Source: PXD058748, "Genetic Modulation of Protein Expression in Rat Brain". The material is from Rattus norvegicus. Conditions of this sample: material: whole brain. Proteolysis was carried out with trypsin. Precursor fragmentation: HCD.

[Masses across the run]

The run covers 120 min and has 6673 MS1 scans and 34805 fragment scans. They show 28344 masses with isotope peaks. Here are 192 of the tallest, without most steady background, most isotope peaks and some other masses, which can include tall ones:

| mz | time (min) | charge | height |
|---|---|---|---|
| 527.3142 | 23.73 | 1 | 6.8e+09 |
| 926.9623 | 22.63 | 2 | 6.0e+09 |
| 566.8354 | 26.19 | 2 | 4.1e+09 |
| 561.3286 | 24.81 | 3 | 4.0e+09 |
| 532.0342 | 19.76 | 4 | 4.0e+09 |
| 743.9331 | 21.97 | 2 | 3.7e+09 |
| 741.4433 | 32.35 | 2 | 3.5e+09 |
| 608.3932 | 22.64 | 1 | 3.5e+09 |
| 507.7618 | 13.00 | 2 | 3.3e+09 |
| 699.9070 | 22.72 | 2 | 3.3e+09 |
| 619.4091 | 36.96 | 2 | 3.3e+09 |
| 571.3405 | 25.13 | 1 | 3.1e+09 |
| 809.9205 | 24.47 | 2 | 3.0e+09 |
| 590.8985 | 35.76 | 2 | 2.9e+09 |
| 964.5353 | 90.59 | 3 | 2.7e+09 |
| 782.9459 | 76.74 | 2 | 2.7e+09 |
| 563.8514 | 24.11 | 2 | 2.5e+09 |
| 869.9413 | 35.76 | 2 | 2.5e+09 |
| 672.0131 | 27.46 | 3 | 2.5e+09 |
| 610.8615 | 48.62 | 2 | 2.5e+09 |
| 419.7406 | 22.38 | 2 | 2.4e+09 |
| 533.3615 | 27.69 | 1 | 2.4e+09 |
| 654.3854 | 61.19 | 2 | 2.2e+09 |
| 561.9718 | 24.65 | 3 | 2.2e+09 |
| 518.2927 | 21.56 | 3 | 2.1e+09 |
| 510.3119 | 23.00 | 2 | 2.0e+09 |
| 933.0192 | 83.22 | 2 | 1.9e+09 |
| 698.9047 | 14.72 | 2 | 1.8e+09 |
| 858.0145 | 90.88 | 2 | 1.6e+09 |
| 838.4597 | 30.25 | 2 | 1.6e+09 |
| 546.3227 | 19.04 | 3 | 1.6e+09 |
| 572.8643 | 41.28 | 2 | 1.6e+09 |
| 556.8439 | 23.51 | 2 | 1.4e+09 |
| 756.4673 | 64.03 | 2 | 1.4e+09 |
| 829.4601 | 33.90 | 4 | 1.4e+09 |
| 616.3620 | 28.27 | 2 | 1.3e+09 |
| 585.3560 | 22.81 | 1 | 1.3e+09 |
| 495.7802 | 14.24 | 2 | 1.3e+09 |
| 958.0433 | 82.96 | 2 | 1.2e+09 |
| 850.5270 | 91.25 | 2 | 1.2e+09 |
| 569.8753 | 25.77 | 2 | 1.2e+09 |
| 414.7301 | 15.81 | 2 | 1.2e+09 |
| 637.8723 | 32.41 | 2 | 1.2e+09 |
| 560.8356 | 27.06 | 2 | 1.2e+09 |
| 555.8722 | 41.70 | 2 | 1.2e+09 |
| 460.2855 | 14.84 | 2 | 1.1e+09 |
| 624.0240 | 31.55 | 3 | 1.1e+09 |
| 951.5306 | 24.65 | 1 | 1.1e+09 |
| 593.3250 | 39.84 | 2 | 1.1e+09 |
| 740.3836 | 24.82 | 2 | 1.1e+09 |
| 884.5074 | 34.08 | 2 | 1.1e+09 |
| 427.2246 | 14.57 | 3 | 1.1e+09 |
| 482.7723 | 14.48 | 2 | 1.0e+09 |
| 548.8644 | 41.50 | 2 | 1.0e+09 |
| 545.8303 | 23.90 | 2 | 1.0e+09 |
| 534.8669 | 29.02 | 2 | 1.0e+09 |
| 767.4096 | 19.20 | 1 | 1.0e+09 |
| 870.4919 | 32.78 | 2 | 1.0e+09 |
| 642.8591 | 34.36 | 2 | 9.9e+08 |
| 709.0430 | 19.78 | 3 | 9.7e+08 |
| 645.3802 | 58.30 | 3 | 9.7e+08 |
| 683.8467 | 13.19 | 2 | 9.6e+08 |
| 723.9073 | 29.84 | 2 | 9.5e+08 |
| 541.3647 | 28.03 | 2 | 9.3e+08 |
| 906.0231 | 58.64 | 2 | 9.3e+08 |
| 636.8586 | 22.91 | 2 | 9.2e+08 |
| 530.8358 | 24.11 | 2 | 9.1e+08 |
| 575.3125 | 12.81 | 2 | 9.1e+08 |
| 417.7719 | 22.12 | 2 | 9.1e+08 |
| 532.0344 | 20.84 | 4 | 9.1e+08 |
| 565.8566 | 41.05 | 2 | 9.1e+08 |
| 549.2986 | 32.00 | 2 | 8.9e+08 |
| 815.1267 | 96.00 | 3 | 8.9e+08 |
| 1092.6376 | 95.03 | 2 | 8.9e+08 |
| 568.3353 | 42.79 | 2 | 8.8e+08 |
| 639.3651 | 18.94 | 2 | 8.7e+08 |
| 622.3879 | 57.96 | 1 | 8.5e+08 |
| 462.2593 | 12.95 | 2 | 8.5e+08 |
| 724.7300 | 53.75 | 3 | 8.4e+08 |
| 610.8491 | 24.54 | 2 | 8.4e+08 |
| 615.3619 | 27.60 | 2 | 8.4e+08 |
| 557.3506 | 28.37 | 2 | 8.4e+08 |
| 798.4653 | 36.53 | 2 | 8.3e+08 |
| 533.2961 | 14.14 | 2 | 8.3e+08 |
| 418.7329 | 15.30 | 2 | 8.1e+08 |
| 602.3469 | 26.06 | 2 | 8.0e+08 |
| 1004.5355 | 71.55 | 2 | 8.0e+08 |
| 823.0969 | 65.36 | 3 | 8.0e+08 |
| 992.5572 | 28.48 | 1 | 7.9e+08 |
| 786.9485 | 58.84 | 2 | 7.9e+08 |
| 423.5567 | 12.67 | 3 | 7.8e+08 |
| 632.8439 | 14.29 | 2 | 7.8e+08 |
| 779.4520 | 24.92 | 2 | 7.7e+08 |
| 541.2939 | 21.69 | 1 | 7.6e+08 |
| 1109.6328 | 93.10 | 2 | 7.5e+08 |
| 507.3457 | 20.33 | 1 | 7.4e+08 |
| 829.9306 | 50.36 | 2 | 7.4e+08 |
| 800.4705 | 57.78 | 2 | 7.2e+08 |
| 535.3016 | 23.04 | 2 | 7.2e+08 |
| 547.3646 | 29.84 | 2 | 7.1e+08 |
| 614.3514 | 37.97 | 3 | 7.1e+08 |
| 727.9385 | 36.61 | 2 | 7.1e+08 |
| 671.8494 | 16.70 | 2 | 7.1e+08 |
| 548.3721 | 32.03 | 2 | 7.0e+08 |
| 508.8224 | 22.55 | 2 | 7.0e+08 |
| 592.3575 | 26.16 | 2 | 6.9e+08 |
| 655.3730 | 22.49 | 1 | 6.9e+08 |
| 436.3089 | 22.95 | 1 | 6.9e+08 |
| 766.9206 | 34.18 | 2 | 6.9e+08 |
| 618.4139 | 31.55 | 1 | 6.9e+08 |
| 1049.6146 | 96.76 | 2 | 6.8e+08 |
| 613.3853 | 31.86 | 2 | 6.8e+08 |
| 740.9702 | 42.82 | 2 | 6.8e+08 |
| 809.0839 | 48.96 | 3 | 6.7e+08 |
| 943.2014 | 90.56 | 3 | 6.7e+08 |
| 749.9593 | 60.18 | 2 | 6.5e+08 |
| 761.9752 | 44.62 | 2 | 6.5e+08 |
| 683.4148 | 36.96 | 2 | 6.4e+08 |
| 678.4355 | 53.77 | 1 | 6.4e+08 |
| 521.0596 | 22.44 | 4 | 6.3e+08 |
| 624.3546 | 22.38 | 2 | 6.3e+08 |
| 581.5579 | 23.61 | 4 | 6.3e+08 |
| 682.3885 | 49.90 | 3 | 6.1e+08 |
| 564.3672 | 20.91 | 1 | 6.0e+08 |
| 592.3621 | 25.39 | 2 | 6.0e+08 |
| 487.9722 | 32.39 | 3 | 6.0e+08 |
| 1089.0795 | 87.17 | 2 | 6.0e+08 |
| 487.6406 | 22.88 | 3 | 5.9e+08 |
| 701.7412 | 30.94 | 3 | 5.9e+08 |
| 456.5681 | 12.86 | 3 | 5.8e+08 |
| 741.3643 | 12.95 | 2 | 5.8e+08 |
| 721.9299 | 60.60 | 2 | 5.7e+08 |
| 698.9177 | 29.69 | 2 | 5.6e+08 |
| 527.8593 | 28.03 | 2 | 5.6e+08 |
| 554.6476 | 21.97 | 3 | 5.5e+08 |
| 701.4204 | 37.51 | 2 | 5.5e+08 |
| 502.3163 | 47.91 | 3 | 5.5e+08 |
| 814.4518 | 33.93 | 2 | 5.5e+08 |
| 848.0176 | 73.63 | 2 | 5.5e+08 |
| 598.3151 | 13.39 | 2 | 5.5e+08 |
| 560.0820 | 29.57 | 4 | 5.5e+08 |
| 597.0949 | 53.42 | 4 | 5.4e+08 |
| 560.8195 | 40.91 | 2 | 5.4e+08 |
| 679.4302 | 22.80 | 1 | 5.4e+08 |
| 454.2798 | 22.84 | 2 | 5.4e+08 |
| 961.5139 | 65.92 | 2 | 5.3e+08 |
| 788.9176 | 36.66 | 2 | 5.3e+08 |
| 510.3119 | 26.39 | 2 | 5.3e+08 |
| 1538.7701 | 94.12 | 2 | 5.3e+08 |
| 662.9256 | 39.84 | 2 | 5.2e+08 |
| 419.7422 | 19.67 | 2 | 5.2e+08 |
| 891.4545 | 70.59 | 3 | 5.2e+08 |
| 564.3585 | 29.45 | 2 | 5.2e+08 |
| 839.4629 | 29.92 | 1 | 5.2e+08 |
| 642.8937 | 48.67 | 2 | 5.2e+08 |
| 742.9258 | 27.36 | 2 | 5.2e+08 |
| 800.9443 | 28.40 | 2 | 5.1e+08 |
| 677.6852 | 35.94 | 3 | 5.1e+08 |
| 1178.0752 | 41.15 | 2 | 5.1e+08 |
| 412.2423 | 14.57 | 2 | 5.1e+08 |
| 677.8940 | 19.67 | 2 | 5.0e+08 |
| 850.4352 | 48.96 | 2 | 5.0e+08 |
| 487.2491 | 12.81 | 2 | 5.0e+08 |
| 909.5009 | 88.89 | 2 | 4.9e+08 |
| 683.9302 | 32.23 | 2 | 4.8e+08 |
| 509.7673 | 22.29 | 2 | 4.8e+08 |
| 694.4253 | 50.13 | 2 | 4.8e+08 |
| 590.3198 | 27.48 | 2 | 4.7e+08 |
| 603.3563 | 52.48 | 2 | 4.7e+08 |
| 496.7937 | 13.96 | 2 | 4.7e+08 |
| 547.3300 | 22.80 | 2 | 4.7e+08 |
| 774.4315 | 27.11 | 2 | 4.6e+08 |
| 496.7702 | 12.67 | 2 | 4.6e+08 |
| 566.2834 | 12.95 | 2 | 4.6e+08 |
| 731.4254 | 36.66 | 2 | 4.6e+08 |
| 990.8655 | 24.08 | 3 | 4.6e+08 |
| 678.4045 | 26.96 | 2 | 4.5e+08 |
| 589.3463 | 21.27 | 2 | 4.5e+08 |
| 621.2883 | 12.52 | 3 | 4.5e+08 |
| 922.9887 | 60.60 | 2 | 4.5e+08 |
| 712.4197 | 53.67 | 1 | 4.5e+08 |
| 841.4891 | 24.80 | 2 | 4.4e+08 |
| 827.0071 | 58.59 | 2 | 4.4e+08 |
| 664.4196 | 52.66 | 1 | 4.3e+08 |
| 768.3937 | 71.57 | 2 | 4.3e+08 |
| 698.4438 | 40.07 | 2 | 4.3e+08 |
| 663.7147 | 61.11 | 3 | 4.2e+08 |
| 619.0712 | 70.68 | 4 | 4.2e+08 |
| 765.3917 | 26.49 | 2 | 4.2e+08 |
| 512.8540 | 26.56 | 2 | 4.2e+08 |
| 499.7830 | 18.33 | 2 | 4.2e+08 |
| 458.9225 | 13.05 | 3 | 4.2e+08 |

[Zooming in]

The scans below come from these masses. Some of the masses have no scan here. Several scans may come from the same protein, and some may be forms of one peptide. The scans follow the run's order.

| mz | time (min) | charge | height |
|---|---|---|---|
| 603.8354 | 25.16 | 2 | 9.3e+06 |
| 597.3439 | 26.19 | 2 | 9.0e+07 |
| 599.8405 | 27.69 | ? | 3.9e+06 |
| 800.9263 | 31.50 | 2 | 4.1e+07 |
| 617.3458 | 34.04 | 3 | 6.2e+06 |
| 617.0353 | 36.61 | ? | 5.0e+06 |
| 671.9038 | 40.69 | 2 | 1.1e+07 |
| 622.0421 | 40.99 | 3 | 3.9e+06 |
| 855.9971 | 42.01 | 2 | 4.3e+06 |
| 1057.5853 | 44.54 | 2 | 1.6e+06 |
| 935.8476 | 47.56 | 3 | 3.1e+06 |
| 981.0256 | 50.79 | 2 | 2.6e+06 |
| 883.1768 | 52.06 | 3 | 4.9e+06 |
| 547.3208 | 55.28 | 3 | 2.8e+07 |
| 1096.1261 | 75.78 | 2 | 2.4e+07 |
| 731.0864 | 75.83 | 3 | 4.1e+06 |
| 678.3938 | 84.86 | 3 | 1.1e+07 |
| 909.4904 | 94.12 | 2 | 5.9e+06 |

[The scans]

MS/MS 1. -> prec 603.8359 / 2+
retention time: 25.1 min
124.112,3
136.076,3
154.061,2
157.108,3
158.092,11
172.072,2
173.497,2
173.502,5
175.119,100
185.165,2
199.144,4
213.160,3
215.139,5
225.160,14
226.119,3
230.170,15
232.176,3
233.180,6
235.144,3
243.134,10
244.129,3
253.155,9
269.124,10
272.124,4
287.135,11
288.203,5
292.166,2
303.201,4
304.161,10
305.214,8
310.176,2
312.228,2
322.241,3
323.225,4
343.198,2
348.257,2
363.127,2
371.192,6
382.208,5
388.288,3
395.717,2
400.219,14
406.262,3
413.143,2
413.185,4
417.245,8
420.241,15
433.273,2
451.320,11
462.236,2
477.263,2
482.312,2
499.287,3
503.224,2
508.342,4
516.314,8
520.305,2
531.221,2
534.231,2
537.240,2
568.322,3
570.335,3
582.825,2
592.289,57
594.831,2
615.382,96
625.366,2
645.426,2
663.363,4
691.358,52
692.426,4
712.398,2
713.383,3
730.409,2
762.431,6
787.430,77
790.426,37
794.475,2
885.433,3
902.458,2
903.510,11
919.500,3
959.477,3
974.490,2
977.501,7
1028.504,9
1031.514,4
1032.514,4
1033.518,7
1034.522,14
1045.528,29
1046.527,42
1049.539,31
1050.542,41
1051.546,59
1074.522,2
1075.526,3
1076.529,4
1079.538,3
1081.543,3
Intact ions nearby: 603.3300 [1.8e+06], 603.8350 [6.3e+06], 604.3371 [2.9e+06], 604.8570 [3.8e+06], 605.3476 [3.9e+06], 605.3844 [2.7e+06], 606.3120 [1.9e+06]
Proposed peptides:
1. [+304.2071]-DGDVVLER [0.99]
From: Immunoglobulin superfamily, DCC subclass, member 4 (Igdcc4, A0ABK0LS12)
Peak assignments: {"175.119": "y1", "615.382": "y5", "787.430": "y7", "592.289": "b3", "691.358": "b4", "790.426": "b5", "420.241": "b1", "400.219": "y3-17", "287.135": "y2-17", "158.092": "y1-17", "903.510": "b6", "304.161": "y2", "243.134": "internal LE", "417.245": "y3", "305.214": "whole tag", "516.314": "y4", "762.431": "a5", "371.192": "internal GDVV", "215.139": "internal LE-28", "199.144": "internal VV", "272.124": "internal GDV", "663.363": "a4", "713.383": "y6-17", "499.287": "y4-17", "213.160": "internal VL", "157.108": "y1-18", "185.165": "internal VL-28", "312.228": "internal VVL", "477.263": "b2", "730.409": "y6", "594.831": "precursor-18^2", "712.398": "y6-18"}

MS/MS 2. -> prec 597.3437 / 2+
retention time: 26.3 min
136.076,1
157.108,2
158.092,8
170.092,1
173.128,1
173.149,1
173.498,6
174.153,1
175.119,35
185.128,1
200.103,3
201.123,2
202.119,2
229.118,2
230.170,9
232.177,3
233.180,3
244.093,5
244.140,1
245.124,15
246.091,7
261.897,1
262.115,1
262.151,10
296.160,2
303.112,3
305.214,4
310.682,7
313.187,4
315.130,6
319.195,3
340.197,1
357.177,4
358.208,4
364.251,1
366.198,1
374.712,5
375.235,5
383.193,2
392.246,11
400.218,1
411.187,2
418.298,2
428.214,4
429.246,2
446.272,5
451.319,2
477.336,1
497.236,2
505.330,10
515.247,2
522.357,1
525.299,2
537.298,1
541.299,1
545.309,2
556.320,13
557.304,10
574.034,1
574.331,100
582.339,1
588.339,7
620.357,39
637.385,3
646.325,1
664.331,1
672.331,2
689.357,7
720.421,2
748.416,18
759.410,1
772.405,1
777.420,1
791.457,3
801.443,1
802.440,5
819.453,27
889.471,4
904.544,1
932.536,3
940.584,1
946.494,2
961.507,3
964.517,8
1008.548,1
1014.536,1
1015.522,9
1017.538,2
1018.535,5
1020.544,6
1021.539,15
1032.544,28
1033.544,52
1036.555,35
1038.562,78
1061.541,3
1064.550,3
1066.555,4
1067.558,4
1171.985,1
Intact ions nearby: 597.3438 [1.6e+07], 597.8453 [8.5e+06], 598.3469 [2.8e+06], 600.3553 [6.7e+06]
Proposed peptides:
1. [+304.2071]-SLDQAISR [0.99]
From: a variant or close relative of Cytoplasmic FMR1-interacting protein (Cyfip1, A0ABK0LKV3)
Peak assignments: {"574.331": "y5", "620.357": "b3", "175.119": "y1", "819.453": "b5", "748.416": "b4", "245.124": "y2-17", "556.320": "y5-18", "392.246": "b1", "557.304": "y5-17", "262.151": "y2", "505.330": "b2", "158.092": "y1-17", "689.357": "y6", "588.339": "precursor-18^2", "315.130": "internal DQA", "802.440": "y7", "446.272": "y4", "244.093": "internal DQ", "375.235": "y3", "305.214": "whole tag", "358.208": "y3-17", "313.187": "internal QAI", "357.177": "internal LDQ", "428.214": "internal LDQA", "932.536": "b6", "791.457": "a5", "200.103": "internal QA", "229.118": "internal LD", "157.108": "y1-18", "720.421": "a4", "201.123": "internal IS", "672.331": "y6-17", "429.246": "y4-17", "400.218": "internal QAIS", "244.140": "y2-18", "477.336": "a2", "185.128": "internal AI", "904.544": "a6", "364.251": "a1", "801.443": "b5-18", "173.128": "internal IS-28"}

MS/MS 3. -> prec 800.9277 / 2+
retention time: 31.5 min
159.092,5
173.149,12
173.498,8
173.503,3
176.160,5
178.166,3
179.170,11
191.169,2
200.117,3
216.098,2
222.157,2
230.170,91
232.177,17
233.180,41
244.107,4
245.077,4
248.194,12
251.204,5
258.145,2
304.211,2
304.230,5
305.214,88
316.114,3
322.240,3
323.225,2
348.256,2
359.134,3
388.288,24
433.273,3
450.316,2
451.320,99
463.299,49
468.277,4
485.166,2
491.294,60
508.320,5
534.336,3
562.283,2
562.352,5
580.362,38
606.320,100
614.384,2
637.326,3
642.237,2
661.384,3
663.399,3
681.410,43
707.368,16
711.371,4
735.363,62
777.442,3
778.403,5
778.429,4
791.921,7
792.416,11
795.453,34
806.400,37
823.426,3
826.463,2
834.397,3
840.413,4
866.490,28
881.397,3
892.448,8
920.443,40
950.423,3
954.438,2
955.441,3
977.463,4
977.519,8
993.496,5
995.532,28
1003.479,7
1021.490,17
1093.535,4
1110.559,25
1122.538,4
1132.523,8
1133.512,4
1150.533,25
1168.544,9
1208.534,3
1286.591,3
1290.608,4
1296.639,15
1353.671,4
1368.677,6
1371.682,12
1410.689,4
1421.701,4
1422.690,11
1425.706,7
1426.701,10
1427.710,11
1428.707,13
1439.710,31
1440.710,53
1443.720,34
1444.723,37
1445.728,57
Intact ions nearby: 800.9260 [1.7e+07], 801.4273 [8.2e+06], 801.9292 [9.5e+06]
Proposed peptides:
1. [+304.2071]-WDEANTEK[+304.2071] [0.99]
From: Oxysterol-binding protein (Osbp2, D3ZHG4)
Peak assignments: {"606.320": "b2", "451.320": "y1", "305.214": "whole tag", "735.363": "b3", "491.294": "b1", "463.299": "a1", "681.410": "y3", "920.443": "b5", "580.362": "y2", "806.400": "b4", "795.453": "y4", "866.490": "y5", "995.532": "y6", "1150.533": "b7", "1110.559": "y7", "1021.490": "b6", "707.368": "a3", "792.416": "precursor-17^2", "1132.523": "b7-18", "977.519": "y6-18", "892.448": "a5", "791.921": "precursor-18^2", "1003.479": "b6-18", "562.352": "y2-18", "159.092": "imm W", "993.496": "a6", "778.403": "a4", "1122.538": "a7", "1093.535": "y7-17", "778.429": "y4-17", "245.077": "internal DE", "1133.512": "b7-17", "663.399": "y3-18", "777.442": "y4-18", "316.114": "internal DEA", "216.098": "internal NT"}

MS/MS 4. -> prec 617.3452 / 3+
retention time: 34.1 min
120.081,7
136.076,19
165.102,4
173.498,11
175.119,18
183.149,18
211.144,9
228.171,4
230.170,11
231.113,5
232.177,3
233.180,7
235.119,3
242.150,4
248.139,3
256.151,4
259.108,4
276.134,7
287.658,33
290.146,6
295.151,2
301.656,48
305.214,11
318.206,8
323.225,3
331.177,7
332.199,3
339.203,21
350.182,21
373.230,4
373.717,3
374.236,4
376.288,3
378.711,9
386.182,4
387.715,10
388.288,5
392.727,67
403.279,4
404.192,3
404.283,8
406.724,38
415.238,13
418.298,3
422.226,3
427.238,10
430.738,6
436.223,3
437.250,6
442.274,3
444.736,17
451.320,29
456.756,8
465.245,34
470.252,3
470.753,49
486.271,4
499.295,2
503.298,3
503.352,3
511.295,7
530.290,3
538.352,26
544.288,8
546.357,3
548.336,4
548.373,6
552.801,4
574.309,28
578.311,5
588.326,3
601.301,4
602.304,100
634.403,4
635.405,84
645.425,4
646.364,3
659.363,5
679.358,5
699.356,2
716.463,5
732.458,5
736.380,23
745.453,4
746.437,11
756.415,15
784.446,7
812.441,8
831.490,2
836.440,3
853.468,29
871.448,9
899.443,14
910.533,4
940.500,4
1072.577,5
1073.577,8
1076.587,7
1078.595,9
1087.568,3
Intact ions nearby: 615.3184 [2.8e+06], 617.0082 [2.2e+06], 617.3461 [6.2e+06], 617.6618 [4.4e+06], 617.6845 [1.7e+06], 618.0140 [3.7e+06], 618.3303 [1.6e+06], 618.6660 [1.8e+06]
Proposed peptides:
1. [+304.2071]-C[+57.0215]HPLQFQPSK[+304.2071] [0.99]
From: Arginyl-tRNA--protein transferase 1 (Ate1, A0A8I6AL43)
Peak assignments: {"602.304": "b2", "635.405": "y3", "470.753": "b5^2", "301.656": "b2^2", "406.724": "b4^2", "465.245": "b1", "451.320": "y1", "574.309": "a2", "538.352": "y2", "339.203": "internal PLQ", "350.182": "b3^2", "183.149": "internal PL-28", "305.214": "whole tag", "746.437": "y4-17", "211.144": "internal PL", "544.288": "b6^2", "812.441": "b4", "318.206": "y3^2", "120.081": "imm F", "276.134": "internal QF", "784.446": "a4", "437.250": "a1", "745.453": "y4-18", "242.150": "internal LQ", "486.271": "internal PLQF", "940.500": "b5", "373.230": "y4-18^2", "910.533": "y5", "248.139": "internal QF-28", "1087.568": "b6", "404.192": "internal QFQ", "235.119": "internal HP", "699.356": "b3"}
Apparently also in the isolation window: [+304.2071]-SGETGYVPPAYLHR, 3+, precursor 617.66. Ions: y1 175.119, b3 578.311, y4 588.326, y5 659.363, b4 679.358, b5 736.380, y6 756.415, y7 853.468, b6 899.443

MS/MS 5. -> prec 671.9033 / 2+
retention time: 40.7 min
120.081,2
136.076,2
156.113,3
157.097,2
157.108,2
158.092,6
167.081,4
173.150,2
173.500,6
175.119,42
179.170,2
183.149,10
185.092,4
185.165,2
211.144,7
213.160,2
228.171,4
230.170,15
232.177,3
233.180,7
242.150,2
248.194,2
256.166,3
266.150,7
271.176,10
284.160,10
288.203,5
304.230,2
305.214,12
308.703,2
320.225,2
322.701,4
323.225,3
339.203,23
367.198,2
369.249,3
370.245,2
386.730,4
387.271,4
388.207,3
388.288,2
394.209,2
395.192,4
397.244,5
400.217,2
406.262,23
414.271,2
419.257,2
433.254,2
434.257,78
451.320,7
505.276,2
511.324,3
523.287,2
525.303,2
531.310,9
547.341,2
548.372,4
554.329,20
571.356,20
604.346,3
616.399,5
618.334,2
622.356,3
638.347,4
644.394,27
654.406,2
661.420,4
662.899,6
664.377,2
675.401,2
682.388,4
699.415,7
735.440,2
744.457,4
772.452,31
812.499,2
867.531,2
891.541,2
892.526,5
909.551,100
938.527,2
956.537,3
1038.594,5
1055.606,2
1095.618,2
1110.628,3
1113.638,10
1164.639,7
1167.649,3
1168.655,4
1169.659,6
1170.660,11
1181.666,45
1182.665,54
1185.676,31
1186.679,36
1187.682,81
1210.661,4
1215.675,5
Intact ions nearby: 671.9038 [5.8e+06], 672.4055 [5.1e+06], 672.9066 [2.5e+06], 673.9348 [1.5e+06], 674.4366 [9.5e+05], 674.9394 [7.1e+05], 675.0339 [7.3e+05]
Proposed peptides:
1. [+304.2071]-EPIQPSVLR [0.99]
From: Synaptotagmin-17 (Syt17, Q62807)
Peak assignments: {"909.551": "y8", "434.257": "b1", "175.119": "y1", "772.452": "b4", "644.394": "b3", "406.262": "a1", "339.203": "internal PIQ", "571.356": "y5", "554.329": "y5-17", "305.214": "whole tag", "183.149": "internal PI-28", "271.176": "y2-17", "284.160": "internal PSV", "531.310": "b2", "266.150": "internal PSV-18", "699.415": "y6", "211.144": "internal PI", "158.092": "y1-17", "662.899": "precursor-18^2", "892.526": "y8-17", "397.244": "internal PSVL", "288.203": "y2", "616.399": "a3", "682.388": "y6-17", "185.092": "internal PS", "167.081": "internal PS-18", "744.457": "a4", "387.271": "y3", "622.356": "internal PIQPSV", "956.537": "b6", "891.541": "y8-18", "1055.606": "b7", "370.245": "y3-17", "812.499": "y7", "938.527": "b6-18", "157.097": "internal PS-28", "157.108": "y1-18", "523.287": "internal PIQPS", "242.150": "internal IQ", "213.160": "internal VL", "185.165": "internal VL-28"}

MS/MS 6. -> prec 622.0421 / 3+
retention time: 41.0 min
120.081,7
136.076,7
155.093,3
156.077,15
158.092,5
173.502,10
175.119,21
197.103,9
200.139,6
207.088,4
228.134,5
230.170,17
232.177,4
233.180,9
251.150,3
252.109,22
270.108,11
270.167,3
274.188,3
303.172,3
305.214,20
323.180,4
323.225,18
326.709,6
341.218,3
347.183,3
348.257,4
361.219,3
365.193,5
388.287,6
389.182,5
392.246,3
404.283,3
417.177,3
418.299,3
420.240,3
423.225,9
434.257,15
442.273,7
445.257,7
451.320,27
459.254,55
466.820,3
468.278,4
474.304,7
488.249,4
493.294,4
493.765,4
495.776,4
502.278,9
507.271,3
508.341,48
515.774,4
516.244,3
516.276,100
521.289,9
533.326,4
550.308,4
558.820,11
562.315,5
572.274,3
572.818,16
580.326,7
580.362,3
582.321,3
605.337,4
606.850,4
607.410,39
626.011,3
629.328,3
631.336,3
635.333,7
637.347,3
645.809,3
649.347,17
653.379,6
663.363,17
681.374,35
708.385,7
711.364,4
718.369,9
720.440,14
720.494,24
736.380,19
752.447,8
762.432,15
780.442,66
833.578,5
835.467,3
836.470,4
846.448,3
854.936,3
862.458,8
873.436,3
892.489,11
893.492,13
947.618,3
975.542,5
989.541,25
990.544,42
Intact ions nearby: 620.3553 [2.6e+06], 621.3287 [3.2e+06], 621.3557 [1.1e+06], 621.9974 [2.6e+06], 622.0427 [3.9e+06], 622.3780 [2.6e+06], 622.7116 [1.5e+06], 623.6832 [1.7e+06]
Proposed peptides:
1. [+304.2071]-STSTVHNIIVGK[+304.2071] [0.99]
From: Oxysterol-binding protein (Osbp2, D3ZHG4)
Peak assignments: {"516.276": "b7^2", "780.442": "b5", "459.254": "b6^2", "508.341": "y2", "607.410": "y3", "681.374": "b4", "451.320": "y1", "720.494": "y4", "252.109": "internal HN", "305.214": "whole tag", "663.363": "b4-18", "572.818": "b8^2", "762.432": "b5-18", "752.447": "a5", "580.326": "b3", "653.379": "a4", "200.139": "internal NI-28", "833.578": "y5", "562.315": "b3-18", "228.134": "internal NI", "365.193": "internal HNI", "493.294": "b2", "947.618": "y6", "341.218": "internal NII", "392.246": "b1", "507.271": "b7-18^2"}
Apparently also in the isolation window: [+304.2071]-ESQSHPGDFVLSVR, 3+, precursor 621.33. Ions: y1 175.119, y2 274.188, y3 361.219, y4 474.304, b2 521.289, b3 649.347, y6 720.440, b4 736.380, y7 835.467, b5 873.436, y8 892.489, y9 989.541

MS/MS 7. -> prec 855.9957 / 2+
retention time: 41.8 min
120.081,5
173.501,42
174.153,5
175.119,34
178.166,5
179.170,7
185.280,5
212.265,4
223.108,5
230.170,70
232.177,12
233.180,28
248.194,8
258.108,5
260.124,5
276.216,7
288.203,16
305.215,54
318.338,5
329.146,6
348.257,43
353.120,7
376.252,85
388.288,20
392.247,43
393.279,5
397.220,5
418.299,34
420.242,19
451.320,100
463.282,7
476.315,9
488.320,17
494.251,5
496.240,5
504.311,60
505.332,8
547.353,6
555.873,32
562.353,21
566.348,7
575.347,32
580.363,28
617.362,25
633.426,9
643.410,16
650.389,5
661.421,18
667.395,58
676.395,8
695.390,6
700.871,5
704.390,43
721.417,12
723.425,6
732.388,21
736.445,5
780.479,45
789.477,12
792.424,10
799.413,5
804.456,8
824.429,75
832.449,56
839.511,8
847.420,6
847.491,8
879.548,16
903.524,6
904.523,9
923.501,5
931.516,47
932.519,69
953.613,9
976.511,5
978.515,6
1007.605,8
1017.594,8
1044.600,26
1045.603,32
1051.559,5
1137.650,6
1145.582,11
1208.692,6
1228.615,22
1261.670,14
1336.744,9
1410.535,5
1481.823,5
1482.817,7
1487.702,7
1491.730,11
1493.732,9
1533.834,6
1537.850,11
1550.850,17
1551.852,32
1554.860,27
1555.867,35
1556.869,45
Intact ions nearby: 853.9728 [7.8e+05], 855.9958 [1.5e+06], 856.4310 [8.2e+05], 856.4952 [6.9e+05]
Proposed peptides:
1. [+304.2071]-AQAEQVLSEK[+304.2071] [0.99]
From: Melanoma inhibitory activity protein 2 (Mia2, A0A8I5ZSK4)
Peak assignments: {"451.320": "y1", "376.252": "b1", "504.311": "b2", "667.395": "y3", "832.449": "b5", "305.215": "whole tag", "931.516": "b6", "780.479": "y4", "704.390": "b4", "348.257": "a1", "575.347": "b3", "1045.603": "b7+i", "580.363": "y2", "1044.600": "b7", "562.353": "y2-18", "879.548": "y5", "476.315": "a2", "676.395": "a4", "804.456": "a5", "847.491": "precursor-17^2", "1007.605": "y6", "329.146": "internal QAE", "547.353": "a3", "903.524": "a6"}

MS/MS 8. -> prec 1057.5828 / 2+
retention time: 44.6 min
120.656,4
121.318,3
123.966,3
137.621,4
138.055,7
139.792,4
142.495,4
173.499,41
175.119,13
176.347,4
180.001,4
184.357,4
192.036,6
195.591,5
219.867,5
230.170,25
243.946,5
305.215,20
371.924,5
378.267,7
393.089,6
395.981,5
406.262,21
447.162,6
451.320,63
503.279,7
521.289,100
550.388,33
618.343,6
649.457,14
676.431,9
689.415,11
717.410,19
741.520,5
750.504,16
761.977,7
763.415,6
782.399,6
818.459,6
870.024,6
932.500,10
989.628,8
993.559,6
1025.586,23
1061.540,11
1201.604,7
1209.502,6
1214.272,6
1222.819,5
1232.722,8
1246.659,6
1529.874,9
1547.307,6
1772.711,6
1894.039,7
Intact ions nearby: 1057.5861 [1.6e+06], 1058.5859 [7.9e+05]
Proposed peptides:
1. [+304.2071]-TDPVTNEGM[+15.9949]VTVVK[+304.2071] [0.99]
From: Cadherin-4 (Cdh4, Q63149)
Peak assignments: {"521.289": "b2", "451.320": "y1", "550.388": "y2", "1025.586": "precursor-64^2", "406.262": "b1", "305.215": "whole tag", "717.410": "b4", "750.504": "y4", "649.457": "y3", "1061.540": "b7", "689.415": "a4", "932.500": "b6", "989.628": "y7-64", "1232.722": "y9-64", "1201.604": "b9-64", "503.279": "b2-18", "378.267": "a1", "818.459": "b5", "618.343": "b3"}

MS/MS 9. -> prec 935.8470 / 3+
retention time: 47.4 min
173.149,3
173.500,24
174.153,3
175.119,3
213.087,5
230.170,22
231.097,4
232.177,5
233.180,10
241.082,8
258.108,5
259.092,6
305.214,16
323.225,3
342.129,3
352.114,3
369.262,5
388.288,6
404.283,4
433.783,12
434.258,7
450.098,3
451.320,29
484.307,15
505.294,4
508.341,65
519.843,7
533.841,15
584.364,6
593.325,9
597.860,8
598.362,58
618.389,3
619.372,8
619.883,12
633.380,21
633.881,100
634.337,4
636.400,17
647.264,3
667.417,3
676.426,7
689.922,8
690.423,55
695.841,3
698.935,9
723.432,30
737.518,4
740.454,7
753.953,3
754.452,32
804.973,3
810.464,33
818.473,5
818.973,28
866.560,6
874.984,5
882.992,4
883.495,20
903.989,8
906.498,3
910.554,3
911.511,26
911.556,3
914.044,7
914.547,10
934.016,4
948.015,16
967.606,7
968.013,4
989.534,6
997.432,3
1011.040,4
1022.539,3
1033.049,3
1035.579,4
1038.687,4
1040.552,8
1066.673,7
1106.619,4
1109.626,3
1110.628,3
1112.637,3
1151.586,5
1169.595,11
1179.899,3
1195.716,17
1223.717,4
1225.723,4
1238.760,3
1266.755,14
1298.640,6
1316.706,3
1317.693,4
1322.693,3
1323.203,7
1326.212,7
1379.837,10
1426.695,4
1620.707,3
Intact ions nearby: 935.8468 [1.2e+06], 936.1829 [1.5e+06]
Proposed peptides:
1. [+304.2071]-K[+304.2071]ETVEAIQEEETSSQGK[+304.2071] [0.99]
From: Dedicator of cytokinesis 11 (Dock11, A0A0G2JV16)
Peak assignments: {"633.881": "b6^2", "508.341": "y2", "598.362": "b5^2", "690.423": "b7^2", "810.464": "y5", "754.452": "b8^2", "723.432": "y4", "451.320": "y1", "818.973": "b9^2", "911.511": "y6", "883.495": "b10^2", "1195.716": "b5", "636.400": "y3", "948.015": "b11^2", "305.214": "whole tag", "533.841": "b4^2", "484.307": "b3^2", "1266.755": "b6", "433.783": "b2^2", "1169.595": "y8", "1379.837": "b7", "619.372": "y3-17", "1040.552": "y7", "241.082": "internal EE-18", "1066.673": "b4", "967.606": "b3", "989.534": "b12-18^2", "1298.640": "y9", "866.560": "b2", "259.092": "internal EE", "213.087": "internal ET-18", "369.262": "b1^2", "874.984": "b10-17^2", "258.108": "internal QE", "1151.586": "y8-18", "737.518": "b1", "1426.695": "y10", "1038.687": "a4", "231.097": "internal ET", "618.389": "y3-18", "1033.049": "b13-18^2", "1022.539": "y7-18", "1238.760": "a6"}

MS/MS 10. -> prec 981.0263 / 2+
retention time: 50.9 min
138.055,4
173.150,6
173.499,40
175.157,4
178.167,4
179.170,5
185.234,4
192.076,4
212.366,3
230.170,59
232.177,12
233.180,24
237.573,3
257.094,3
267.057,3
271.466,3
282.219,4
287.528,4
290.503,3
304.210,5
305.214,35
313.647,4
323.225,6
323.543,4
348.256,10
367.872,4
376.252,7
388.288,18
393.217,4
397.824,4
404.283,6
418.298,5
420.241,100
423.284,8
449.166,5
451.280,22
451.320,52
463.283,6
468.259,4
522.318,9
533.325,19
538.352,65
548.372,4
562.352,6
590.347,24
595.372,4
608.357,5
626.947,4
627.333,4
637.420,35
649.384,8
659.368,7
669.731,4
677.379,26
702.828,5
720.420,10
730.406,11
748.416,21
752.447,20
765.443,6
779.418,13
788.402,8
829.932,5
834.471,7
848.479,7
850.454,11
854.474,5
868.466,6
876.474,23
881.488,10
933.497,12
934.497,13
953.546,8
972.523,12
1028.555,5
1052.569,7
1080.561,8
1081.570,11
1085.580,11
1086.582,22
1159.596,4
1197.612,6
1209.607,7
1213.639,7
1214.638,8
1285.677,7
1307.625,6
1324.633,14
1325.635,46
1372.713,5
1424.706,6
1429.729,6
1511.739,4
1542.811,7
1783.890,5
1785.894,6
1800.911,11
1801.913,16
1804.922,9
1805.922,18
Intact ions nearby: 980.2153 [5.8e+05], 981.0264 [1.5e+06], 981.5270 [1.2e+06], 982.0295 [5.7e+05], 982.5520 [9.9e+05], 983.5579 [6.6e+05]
Proposed peptides:
1. [+304.2071]-DLGSAQGFEDVSK[+304.2071] [0.99]
From: Zinc finger CCCH type containing 13 (Zc3h13, E9PSN4)
Peak assignments: {"420.241": "b1", "538.352": "y2", "451.320": "y1", "637.420": "y3", "305.214": "whole tag", "677.379": "b4", "590.347": "b3", "876.474": "b6", "748.416": "b5", "752.447": "y4", "533.325": "b2", "1324.633": "b10", "934.497": "b7+i", "933.497": "b7", "1085.580": "y7", "730.406": "b5-18", "881.488": "y5", "720.420": "a5", "649.384": "a4", "1080.561": "b8", "1214.638": "y8+i", "659.368": "b4-18", "1209.607": "b9", "848.479": "a6", "1052.569": "a8", "1213.639": "y8", "562.352": "a3", "449.166": "internal GFED", "1028.555": "y6"}

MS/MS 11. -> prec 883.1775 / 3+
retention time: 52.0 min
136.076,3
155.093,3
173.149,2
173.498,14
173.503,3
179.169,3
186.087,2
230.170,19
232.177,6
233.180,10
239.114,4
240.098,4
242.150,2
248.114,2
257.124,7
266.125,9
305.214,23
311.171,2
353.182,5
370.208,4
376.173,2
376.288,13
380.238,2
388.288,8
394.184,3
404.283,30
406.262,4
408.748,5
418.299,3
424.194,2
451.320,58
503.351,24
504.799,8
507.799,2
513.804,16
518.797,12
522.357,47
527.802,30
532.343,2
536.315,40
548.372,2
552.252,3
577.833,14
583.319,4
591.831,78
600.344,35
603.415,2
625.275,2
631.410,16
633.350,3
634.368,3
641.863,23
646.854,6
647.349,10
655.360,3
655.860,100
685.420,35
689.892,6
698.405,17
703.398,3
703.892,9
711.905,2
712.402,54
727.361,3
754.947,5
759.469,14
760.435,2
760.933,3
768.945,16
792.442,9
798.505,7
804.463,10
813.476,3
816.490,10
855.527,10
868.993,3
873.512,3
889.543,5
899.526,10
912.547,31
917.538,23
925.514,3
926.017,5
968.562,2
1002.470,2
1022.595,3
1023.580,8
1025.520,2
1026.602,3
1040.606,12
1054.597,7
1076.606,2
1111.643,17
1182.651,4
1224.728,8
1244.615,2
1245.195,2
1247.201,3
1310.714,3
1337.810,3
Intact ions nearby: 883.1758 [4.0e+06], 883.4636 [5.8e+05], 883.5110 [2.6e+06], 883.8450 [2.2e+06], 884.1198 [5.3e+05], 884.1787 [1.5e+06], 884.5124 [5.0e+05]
Proposed peptides:
1. [+304.2071]-VVQQGTHQQLLAQGGLYAK[+304.2071] [0.99]
From: ABC-type oligopeptide transporter ABCB9 (Abcb9, Q9QYJ4)
Peak assignments: {"655.860": "b9^2", "591.831": "b8^2", "451.320": "y1", "712.402": "b10^2", "522.357": "y2", "685.420": "y3", "912.547": "y6", "527.802": "b7^2", "404.283": "b1", "503.351": "b2", "917.538": "b6", "305.214": "whole tag", "1111.643": "y8", "768.945": "b11^2", "631.410": "b3", "759.469": "b4", "376.288": "a1", "518.797": "b7-18^2", "1040.606": "y7", "804.463": "b12^2", "816.490": "b5", "855.527": "y5", "647.349": "b9-17^2", "899.526": "b6-18", "266.125": "internal HQ", "703.892": "b10-17^2", "1224.728": "y9", "1023.580": "y7-17", "257.124": "internal QQ", "1054.597": "b7", "798.505": "y4", "646.854": "b9-18^2", "926.017": "b15^2+i", "889.543": "a6", "239.114": "internal TH", "1182.651": "b8", "370.208": "internal QQL", "583.319": "b8-17^2", "1026.602": "a7", "760.933": "b11-17^2+i", "925.514": "b15^2", "394.184": "internal HQQ", "136.076": "imm Y", "703.398": "b10-18^2", "1310.714": "b9", "1337.810": "y10", "186.087": "internal QG", "760.435": "b11-17^2", "603.415": "a3", "242.150": "internal QL", "424.194": "internal QGTH"}

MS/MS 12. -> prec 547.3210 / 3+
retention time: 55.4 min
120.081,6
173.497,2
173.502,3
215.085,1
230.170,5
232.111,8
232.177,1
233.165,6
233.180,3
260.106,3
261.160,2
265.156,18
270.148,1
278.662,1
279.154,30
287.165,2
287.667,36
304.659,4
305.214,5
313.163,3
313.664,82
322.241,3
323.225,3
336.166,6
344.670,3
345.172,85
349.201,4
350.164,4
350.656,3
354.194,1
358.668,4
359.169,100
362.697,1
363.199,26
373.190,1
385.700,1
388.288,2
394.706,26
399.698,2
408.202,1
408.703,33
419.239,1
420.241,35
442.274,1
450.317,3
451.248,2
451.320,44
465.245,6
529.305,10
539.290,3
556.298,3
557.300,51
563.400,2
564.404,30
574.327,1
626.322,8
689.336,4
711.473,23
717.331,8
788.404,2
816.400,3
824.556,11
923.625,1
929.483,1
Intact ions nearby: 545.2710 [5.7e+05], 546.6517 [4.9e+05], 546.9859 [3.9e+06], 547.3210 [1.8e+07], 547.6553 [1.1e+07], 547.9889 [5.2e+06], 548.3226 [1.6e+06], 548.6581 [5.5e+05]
Proposed peptides:
1. [+304.2071]-DHC[+57.0215]VLFLK[+304.2071] [0.99]
From: Prolyl endopeptidase-like (Prepl, Q5HZA6)
Peak assignments: {"359.169": "b3^2", "557.300": "b2", "451.320": "y1", "420.241": "b1", "408.703": "b4^2", "564.404": "y2", "279.154": "b2^2", "711.473": "y3", "824.556": "y4", "529.305": "a2", "717.331": "b3", "232.111": "internal C[+57.0215]V-28", "233.165": "internal LF-28", "465.245": "b5^2", "120.081": "imm F", "305.214": "whole tag", "350.164": "b3-18^2", "689.336": "a3", "539.290": "b2-18", "816.400": "b4", "260.106": "internal C[+57.0215]V", "788.404": "a4", "261.160": "internal LF", "399.698": "b4-18^2", "929.483": "b5", "373.190": "internal C[+57.0215]VL", "923.625": "y5", "270.148": "b2-18^2"}

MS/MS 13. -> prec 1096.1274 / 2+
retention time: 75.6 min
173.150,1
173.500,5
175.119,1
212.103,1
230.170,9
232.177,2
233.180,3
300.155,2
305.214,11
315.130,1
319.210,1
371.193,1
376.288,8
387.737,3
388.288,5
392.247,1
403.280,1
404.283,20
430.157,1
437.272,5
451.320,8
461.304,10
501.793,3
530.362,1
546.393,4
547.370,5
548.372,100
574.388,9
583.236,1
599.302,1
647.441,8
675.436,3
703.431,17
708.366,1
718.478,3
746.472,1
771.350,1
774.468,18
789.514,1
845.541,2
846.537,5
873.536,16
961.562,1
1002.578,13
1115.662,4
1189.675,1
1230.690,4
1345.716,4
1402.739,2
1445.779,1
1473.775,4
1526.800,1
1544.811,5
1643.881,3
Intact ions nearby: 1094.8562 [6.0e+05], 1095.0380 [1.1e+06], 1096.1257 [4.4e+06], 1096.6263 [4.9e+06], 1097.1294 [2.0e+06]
Proposed peptides:
1. [+304.2071]-VGLEAVELDDGAAVPK[+304.2071] [0.99]
From: Synaptic vesicle 2-related protein (Svop, Q9Z2I7)
Peak assignments: {"548.372": "y2", "404.283": "b1", "774.468": "b5", "703.431": "b4", "873.536": "b6", "1002.578": "b7", "305.214": "whole tag", "461.304": "b2", "574.388": "b3", "647.441": "y3", "376.288": "a1", "451.320": "y1", "1544.811": "b13", "846.537": "y6", "546.393": "a3", "1473.775": "b12", "1345.716": "b10", "1230.690": "b9", "1115.662": "b8", "1643.881": "b14", "718.478": "y4", "675.436": "a4", "845.541": "a6", "1402.739": "b11", "300.155": "internal GLE", "371.193": "internal GLEA", "530.362": "y2-18", "961.562": "y7", "1526.800": "b13-18", "789.514": "y5", "1189.675": "y9", "746.472": "a5", "1445.779": "a12", "315.130": "internal DGAA"}

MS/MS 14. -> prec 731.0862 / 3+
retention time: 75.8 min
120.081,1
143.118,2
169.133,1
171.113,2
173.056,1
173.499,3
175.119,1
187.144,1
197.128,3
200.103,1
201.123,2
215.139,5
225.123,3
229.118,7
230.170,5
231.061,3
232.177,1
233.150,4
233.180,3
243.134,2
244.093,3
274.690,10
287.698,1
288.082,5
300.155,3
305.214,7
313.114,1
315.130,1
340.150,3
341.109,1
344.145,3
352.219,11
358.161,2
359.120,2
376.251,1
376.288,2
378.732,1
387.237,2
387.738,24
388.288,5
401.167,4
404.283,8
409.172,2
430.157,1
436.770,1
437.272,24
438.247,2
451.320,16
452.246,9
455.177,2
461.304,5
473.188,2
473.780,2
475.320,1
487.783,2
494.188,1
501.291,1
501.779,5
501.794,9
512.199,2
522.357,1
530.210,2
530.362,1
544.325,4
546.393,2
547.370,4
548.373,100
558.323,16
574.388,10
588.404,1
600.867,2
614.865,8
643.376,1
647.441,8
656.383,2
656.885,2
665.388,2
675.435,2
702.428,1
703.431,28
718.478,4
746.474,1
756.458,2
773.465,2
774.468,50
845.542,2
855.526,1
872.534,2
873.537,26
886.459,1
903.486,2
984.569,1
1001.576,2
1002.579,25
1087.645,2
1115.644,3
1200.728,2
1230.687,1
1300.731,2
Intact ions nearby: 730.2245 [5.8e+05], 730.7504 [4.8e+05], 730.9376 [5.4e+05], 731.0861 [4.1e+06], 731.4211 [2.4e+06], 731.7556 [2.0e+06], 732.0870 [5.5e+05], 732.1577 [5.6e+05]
Same neutral mass as scan 13, at another charge and at about the same time. Shared peaks include scan 13's b5, b6, b7, b9, y1, y2, y3 and y4.
Proposed peptides:
1. [+304.2071]-VGLEAVELDDGAAVPK[+304.2071] [0.99]
From: Synaptic vesicle 2-related protein (Svop, Q9Z2I7)
Peak assignments: {"548.373": "y2", "774.468": "b5", "703.431": "b4", "873.537": "b6", "1002.579": "b7", "451.320": "y1", "574.388": "b3", "274.690": "y2^2", "404.283": "b1", "647.441": "y3", "229.118": "internal VE", "305.214": "whole tag", "288.082": "internal DDG", "215.139": "internal LE-28", "461.304": "b2", "718.478": "y4", "401.167": "internal LDDG", "197.128": "internal VP", "340.150": "internal ELD-18", "344.145": "internal LDD", "225.123": "internal LE-18", "244.093": "internal DGA", "231.061": "internal DD", "300.155": "internal GLE", "359.120": "internal DDGA", "473.188": "internal ELDD", "358.161": "internal ELD", "143.118": "internal GL-28", "171.113": "internal GL", "756.458": "b5-18", "845.542": "a6", "201.123": "internal VE-28", "546.393": "a3", "675.435": "a4", "376.288": "a1", "243.134": "internal LE", "315.130": "internal DGAA", "746.474": "a5", "173.056": "internal DG", "855.526": "b6-18", "200.103": "internal GAA", "984.569": "b7-18", "1230.687": "b9", "169.133": "internal VP-28", "530.362": "y2-18"}

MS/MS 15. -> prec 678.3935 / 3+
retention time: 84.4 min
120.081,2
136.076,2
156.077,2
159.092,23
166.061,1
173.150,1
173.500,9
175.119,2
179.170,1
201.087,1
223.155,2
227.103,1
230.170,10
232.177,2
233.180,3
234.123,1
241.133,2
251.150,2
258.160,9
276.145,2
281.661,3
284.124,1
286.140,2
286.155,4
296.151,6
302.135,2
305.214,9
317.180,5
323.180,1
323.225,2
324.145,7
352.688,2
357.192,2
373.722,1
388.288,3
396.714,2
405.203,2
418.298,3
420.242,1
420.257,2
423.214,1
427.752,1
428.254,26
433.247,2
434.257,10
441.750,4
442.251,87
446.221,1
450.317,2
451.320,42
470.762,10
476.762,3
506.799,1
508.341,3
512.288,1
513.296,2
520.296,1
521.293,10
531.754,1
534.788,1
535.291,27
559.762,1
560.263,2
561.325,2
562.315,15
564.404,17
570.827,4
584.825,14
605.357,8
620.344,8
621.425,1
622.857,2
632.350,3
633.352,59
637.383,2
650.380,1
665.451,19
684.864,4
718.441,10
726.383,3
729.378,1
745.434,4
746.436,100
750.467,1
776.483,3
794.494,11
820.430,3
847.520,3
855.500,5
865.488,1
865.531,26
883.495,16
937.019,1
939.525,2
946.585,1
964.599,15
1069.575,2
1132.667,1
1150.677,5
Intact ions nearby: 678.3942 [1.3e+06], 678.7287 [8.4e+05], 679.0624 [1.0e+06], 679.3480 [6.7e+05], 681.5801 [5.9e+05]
Proposed peptides:
1. [+304.2071]-EQALHWVAETLK[+304.2071] [0.99]
From: Glutathione hydrolase 7 (Ggt7, Q99MZ4)
Peak assignments: {"746.436": "b4", "442.251": "b5^2", "633.352": "b3", "451.320": "y1", "535.291": "b6^2", "865.531": "y5", "159.092": "imm W", "665.451": "y3", "564.404": "y2", "883.495": "b5", "964.599": "y6", "562.315": "b2", "584.825": "b7^2", "794.494": "y4", "718.441": "a4", "434.257": "b1", "258.160": "internal WV-28", "305.214": "whole tag", "605.357": "a3", "620.344": "b8^2", "324.145": "internal HW", "296.151": "internal HW-28", "1150.677": "y7", "855.500": "a5", "286.155": "internal WV", "684.864": "b9^2", "847.520": "y5-18", "776.483": "y4-18", "726.383": "b10-18^2", "251.150": "internal LH", "357.192": "internal WVA", "433.247": "b5-18^2", "223.155": "internal LH-28", "302.135": "internal AET", "1069.575": "b6", "423.214": "internal HWV", "284.124": "internal AET-18", "865.488": "b5-18", "1132.667": "y7-18", "946.585": "y6-18", "201.087": "internal AE"}

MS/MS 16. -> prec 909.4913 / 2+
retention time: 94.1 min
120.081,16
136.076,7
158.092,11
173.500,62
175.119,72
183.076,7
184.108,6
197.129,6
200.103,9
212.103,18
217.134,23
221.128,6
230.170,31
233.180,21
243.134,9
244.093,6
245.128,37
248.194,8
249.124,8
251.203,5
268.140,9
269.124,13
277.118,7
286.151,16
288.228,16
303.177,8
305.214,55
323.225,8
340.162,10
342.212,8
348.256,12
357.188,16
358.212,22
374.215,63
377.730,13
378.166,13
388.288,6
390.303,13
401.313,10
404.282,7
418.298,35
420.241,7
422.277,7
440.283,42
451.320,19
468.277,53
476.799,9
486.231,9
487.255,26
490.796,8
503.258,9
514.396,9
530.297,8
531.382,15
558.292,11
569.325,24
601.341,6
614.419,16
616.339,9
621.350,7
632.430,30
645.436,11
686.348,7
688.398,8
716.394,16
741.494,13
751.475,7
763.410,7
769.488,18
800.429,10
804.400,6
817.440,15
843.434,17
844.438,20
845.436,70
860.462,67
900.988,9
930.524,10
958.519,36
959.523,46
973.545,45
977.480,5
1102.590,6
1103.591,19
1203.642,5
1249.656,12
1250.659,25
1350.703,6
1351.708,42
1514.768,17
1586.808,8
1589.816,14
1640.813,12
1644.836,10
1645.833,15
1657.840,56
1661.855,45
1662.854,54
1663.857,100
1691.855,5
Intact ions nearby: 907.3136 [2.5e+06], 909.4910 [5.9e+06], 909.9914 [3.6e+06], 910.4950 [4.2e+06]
Proposed peptides:
1. [+304.2071]-YTFEIPFLEAQR [0.99]
From: Synaptotagmin-17 (Syt17, Q62807)
Peak assignments: {"175.119": "y1", "845.436": "b4", "860.462": "y7", "374.215": "y3", "305.214": "whole tag", "468.277": "b1", "973.545": "y8", "440.283": "a1", "958.519": "b5", "487.255": "internal FEIP", "569.325": "b2", "358.212": "internal IPF", "843.434": "y7-17", "357.188": "y3-17", "120.081": "imm F", "286.151": "y2-17", "716.394": "b3", "817.440": "a4", "378.166": "internal TFE", "1249.656": "y10", "158.092": "y1-17", "558.292": "internal PFLEA", "930.524": "a5", "486.231": "y4-17", "616.339": "y5", "503.258": "y4", "303.177": "y2", "688.398": "a3", "136.076": "imm Y", "763.410": "y6", "686.348": "internal PFLEAQ", "1350.703": "y11", "1102.590": "y9"}

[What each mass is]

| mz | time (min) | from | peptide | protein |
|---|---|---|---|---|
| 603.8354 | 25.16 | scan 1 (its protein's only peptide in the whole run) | [+304.2071]-DGDVVLER | Igdcc4 (rests on one peptide) |
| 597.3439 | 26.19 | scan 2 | [+304.2071]-SLDQAISR | a variant or close relative of Cyfip1 |
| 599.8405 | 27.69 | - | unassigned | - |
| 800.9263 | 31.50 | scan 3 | [+304.2071]-WDEANTEK[+304.2071] | Osbp2 |
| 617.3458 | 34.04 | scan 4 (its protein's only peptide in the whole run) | [+304.2071]-C[+57.0215]HPLQFQPSK[+304.2071] | Ate1 (rests on one peptide) |
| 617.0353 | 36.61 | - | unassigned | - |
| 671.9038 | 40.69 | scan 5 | [+304.2071]-EPIQPSVLR | Syt17 |
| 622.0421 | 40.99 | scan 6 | [+304.2071]-STSTVHNIIVGK[+304.2071] | Osbp2 |
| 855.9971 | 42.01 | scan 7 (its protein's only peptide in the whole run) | [+304.2071]-AQAEQVLSEK[+304.2071] | Mia2 (rests on one peptide) |
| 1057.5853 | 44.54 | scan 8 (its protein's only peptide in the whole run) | [+304.2071]-TDPVTNEGM[+15.9949]VTVVK[+304.2071] | Cdh4 (rests on one peptide) |
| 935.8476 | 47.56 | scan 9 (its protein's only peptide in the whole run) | [+304.2071]-K[+304.2071]ETVEAIQEEETSSQGK[+304.2071] | Dock11 (rests on one peptide) |
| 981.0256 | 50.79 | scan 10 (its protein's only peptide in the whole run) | [+304.2071]-DLGSAQGFEDVSK[+304.2071] | Zc3h13 (rests on one peptide) |
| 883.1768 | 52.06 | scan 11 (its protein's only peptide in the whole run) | [+304.2071]-VVQQGTHQQLLAQGGLYAK[+304.2071] | Abcb9 (rests on one peptide) |
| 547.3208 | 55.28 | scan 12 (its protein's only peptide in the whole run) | [+304.2071]-DHC[+57.0215]VLFLK[+304.2071] | Prepl (rests on one peptide) |
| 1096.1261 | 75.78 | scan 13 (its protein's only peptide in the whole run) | [+304.2071]-VGLEAVELDDGAAVPK[+304.2071] | Svop (rests on one peptide) |
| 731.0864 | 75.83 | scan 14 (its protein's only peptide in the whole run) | [+304.2071]-VGLEAVELDDGAAVPK[+304.2071] | Svop (rests on one peptide) |
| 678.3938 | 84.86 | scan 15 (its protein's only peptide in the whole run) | [+304.2071]-EQALHWVAETLK[+304.2071] | Ggt7 (rests on one peptide) |
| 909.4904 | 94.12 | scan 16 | [+304.2071]-YTFEIPFLEAQR | Syt17 |

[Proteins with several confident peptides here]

- Scans 3 and 6: 2 peptides of Oxysterol-binding protein (Osbp2, D3ZHG4). These scans cover residues 718-729 and 867-874 of its 947 residues.
- Scans 5 and 16: 2 peptides of Synaptotagmin-17 (Syt17, Q62807). These scans cover residues 137-145 and 260-271 of its 474 residues.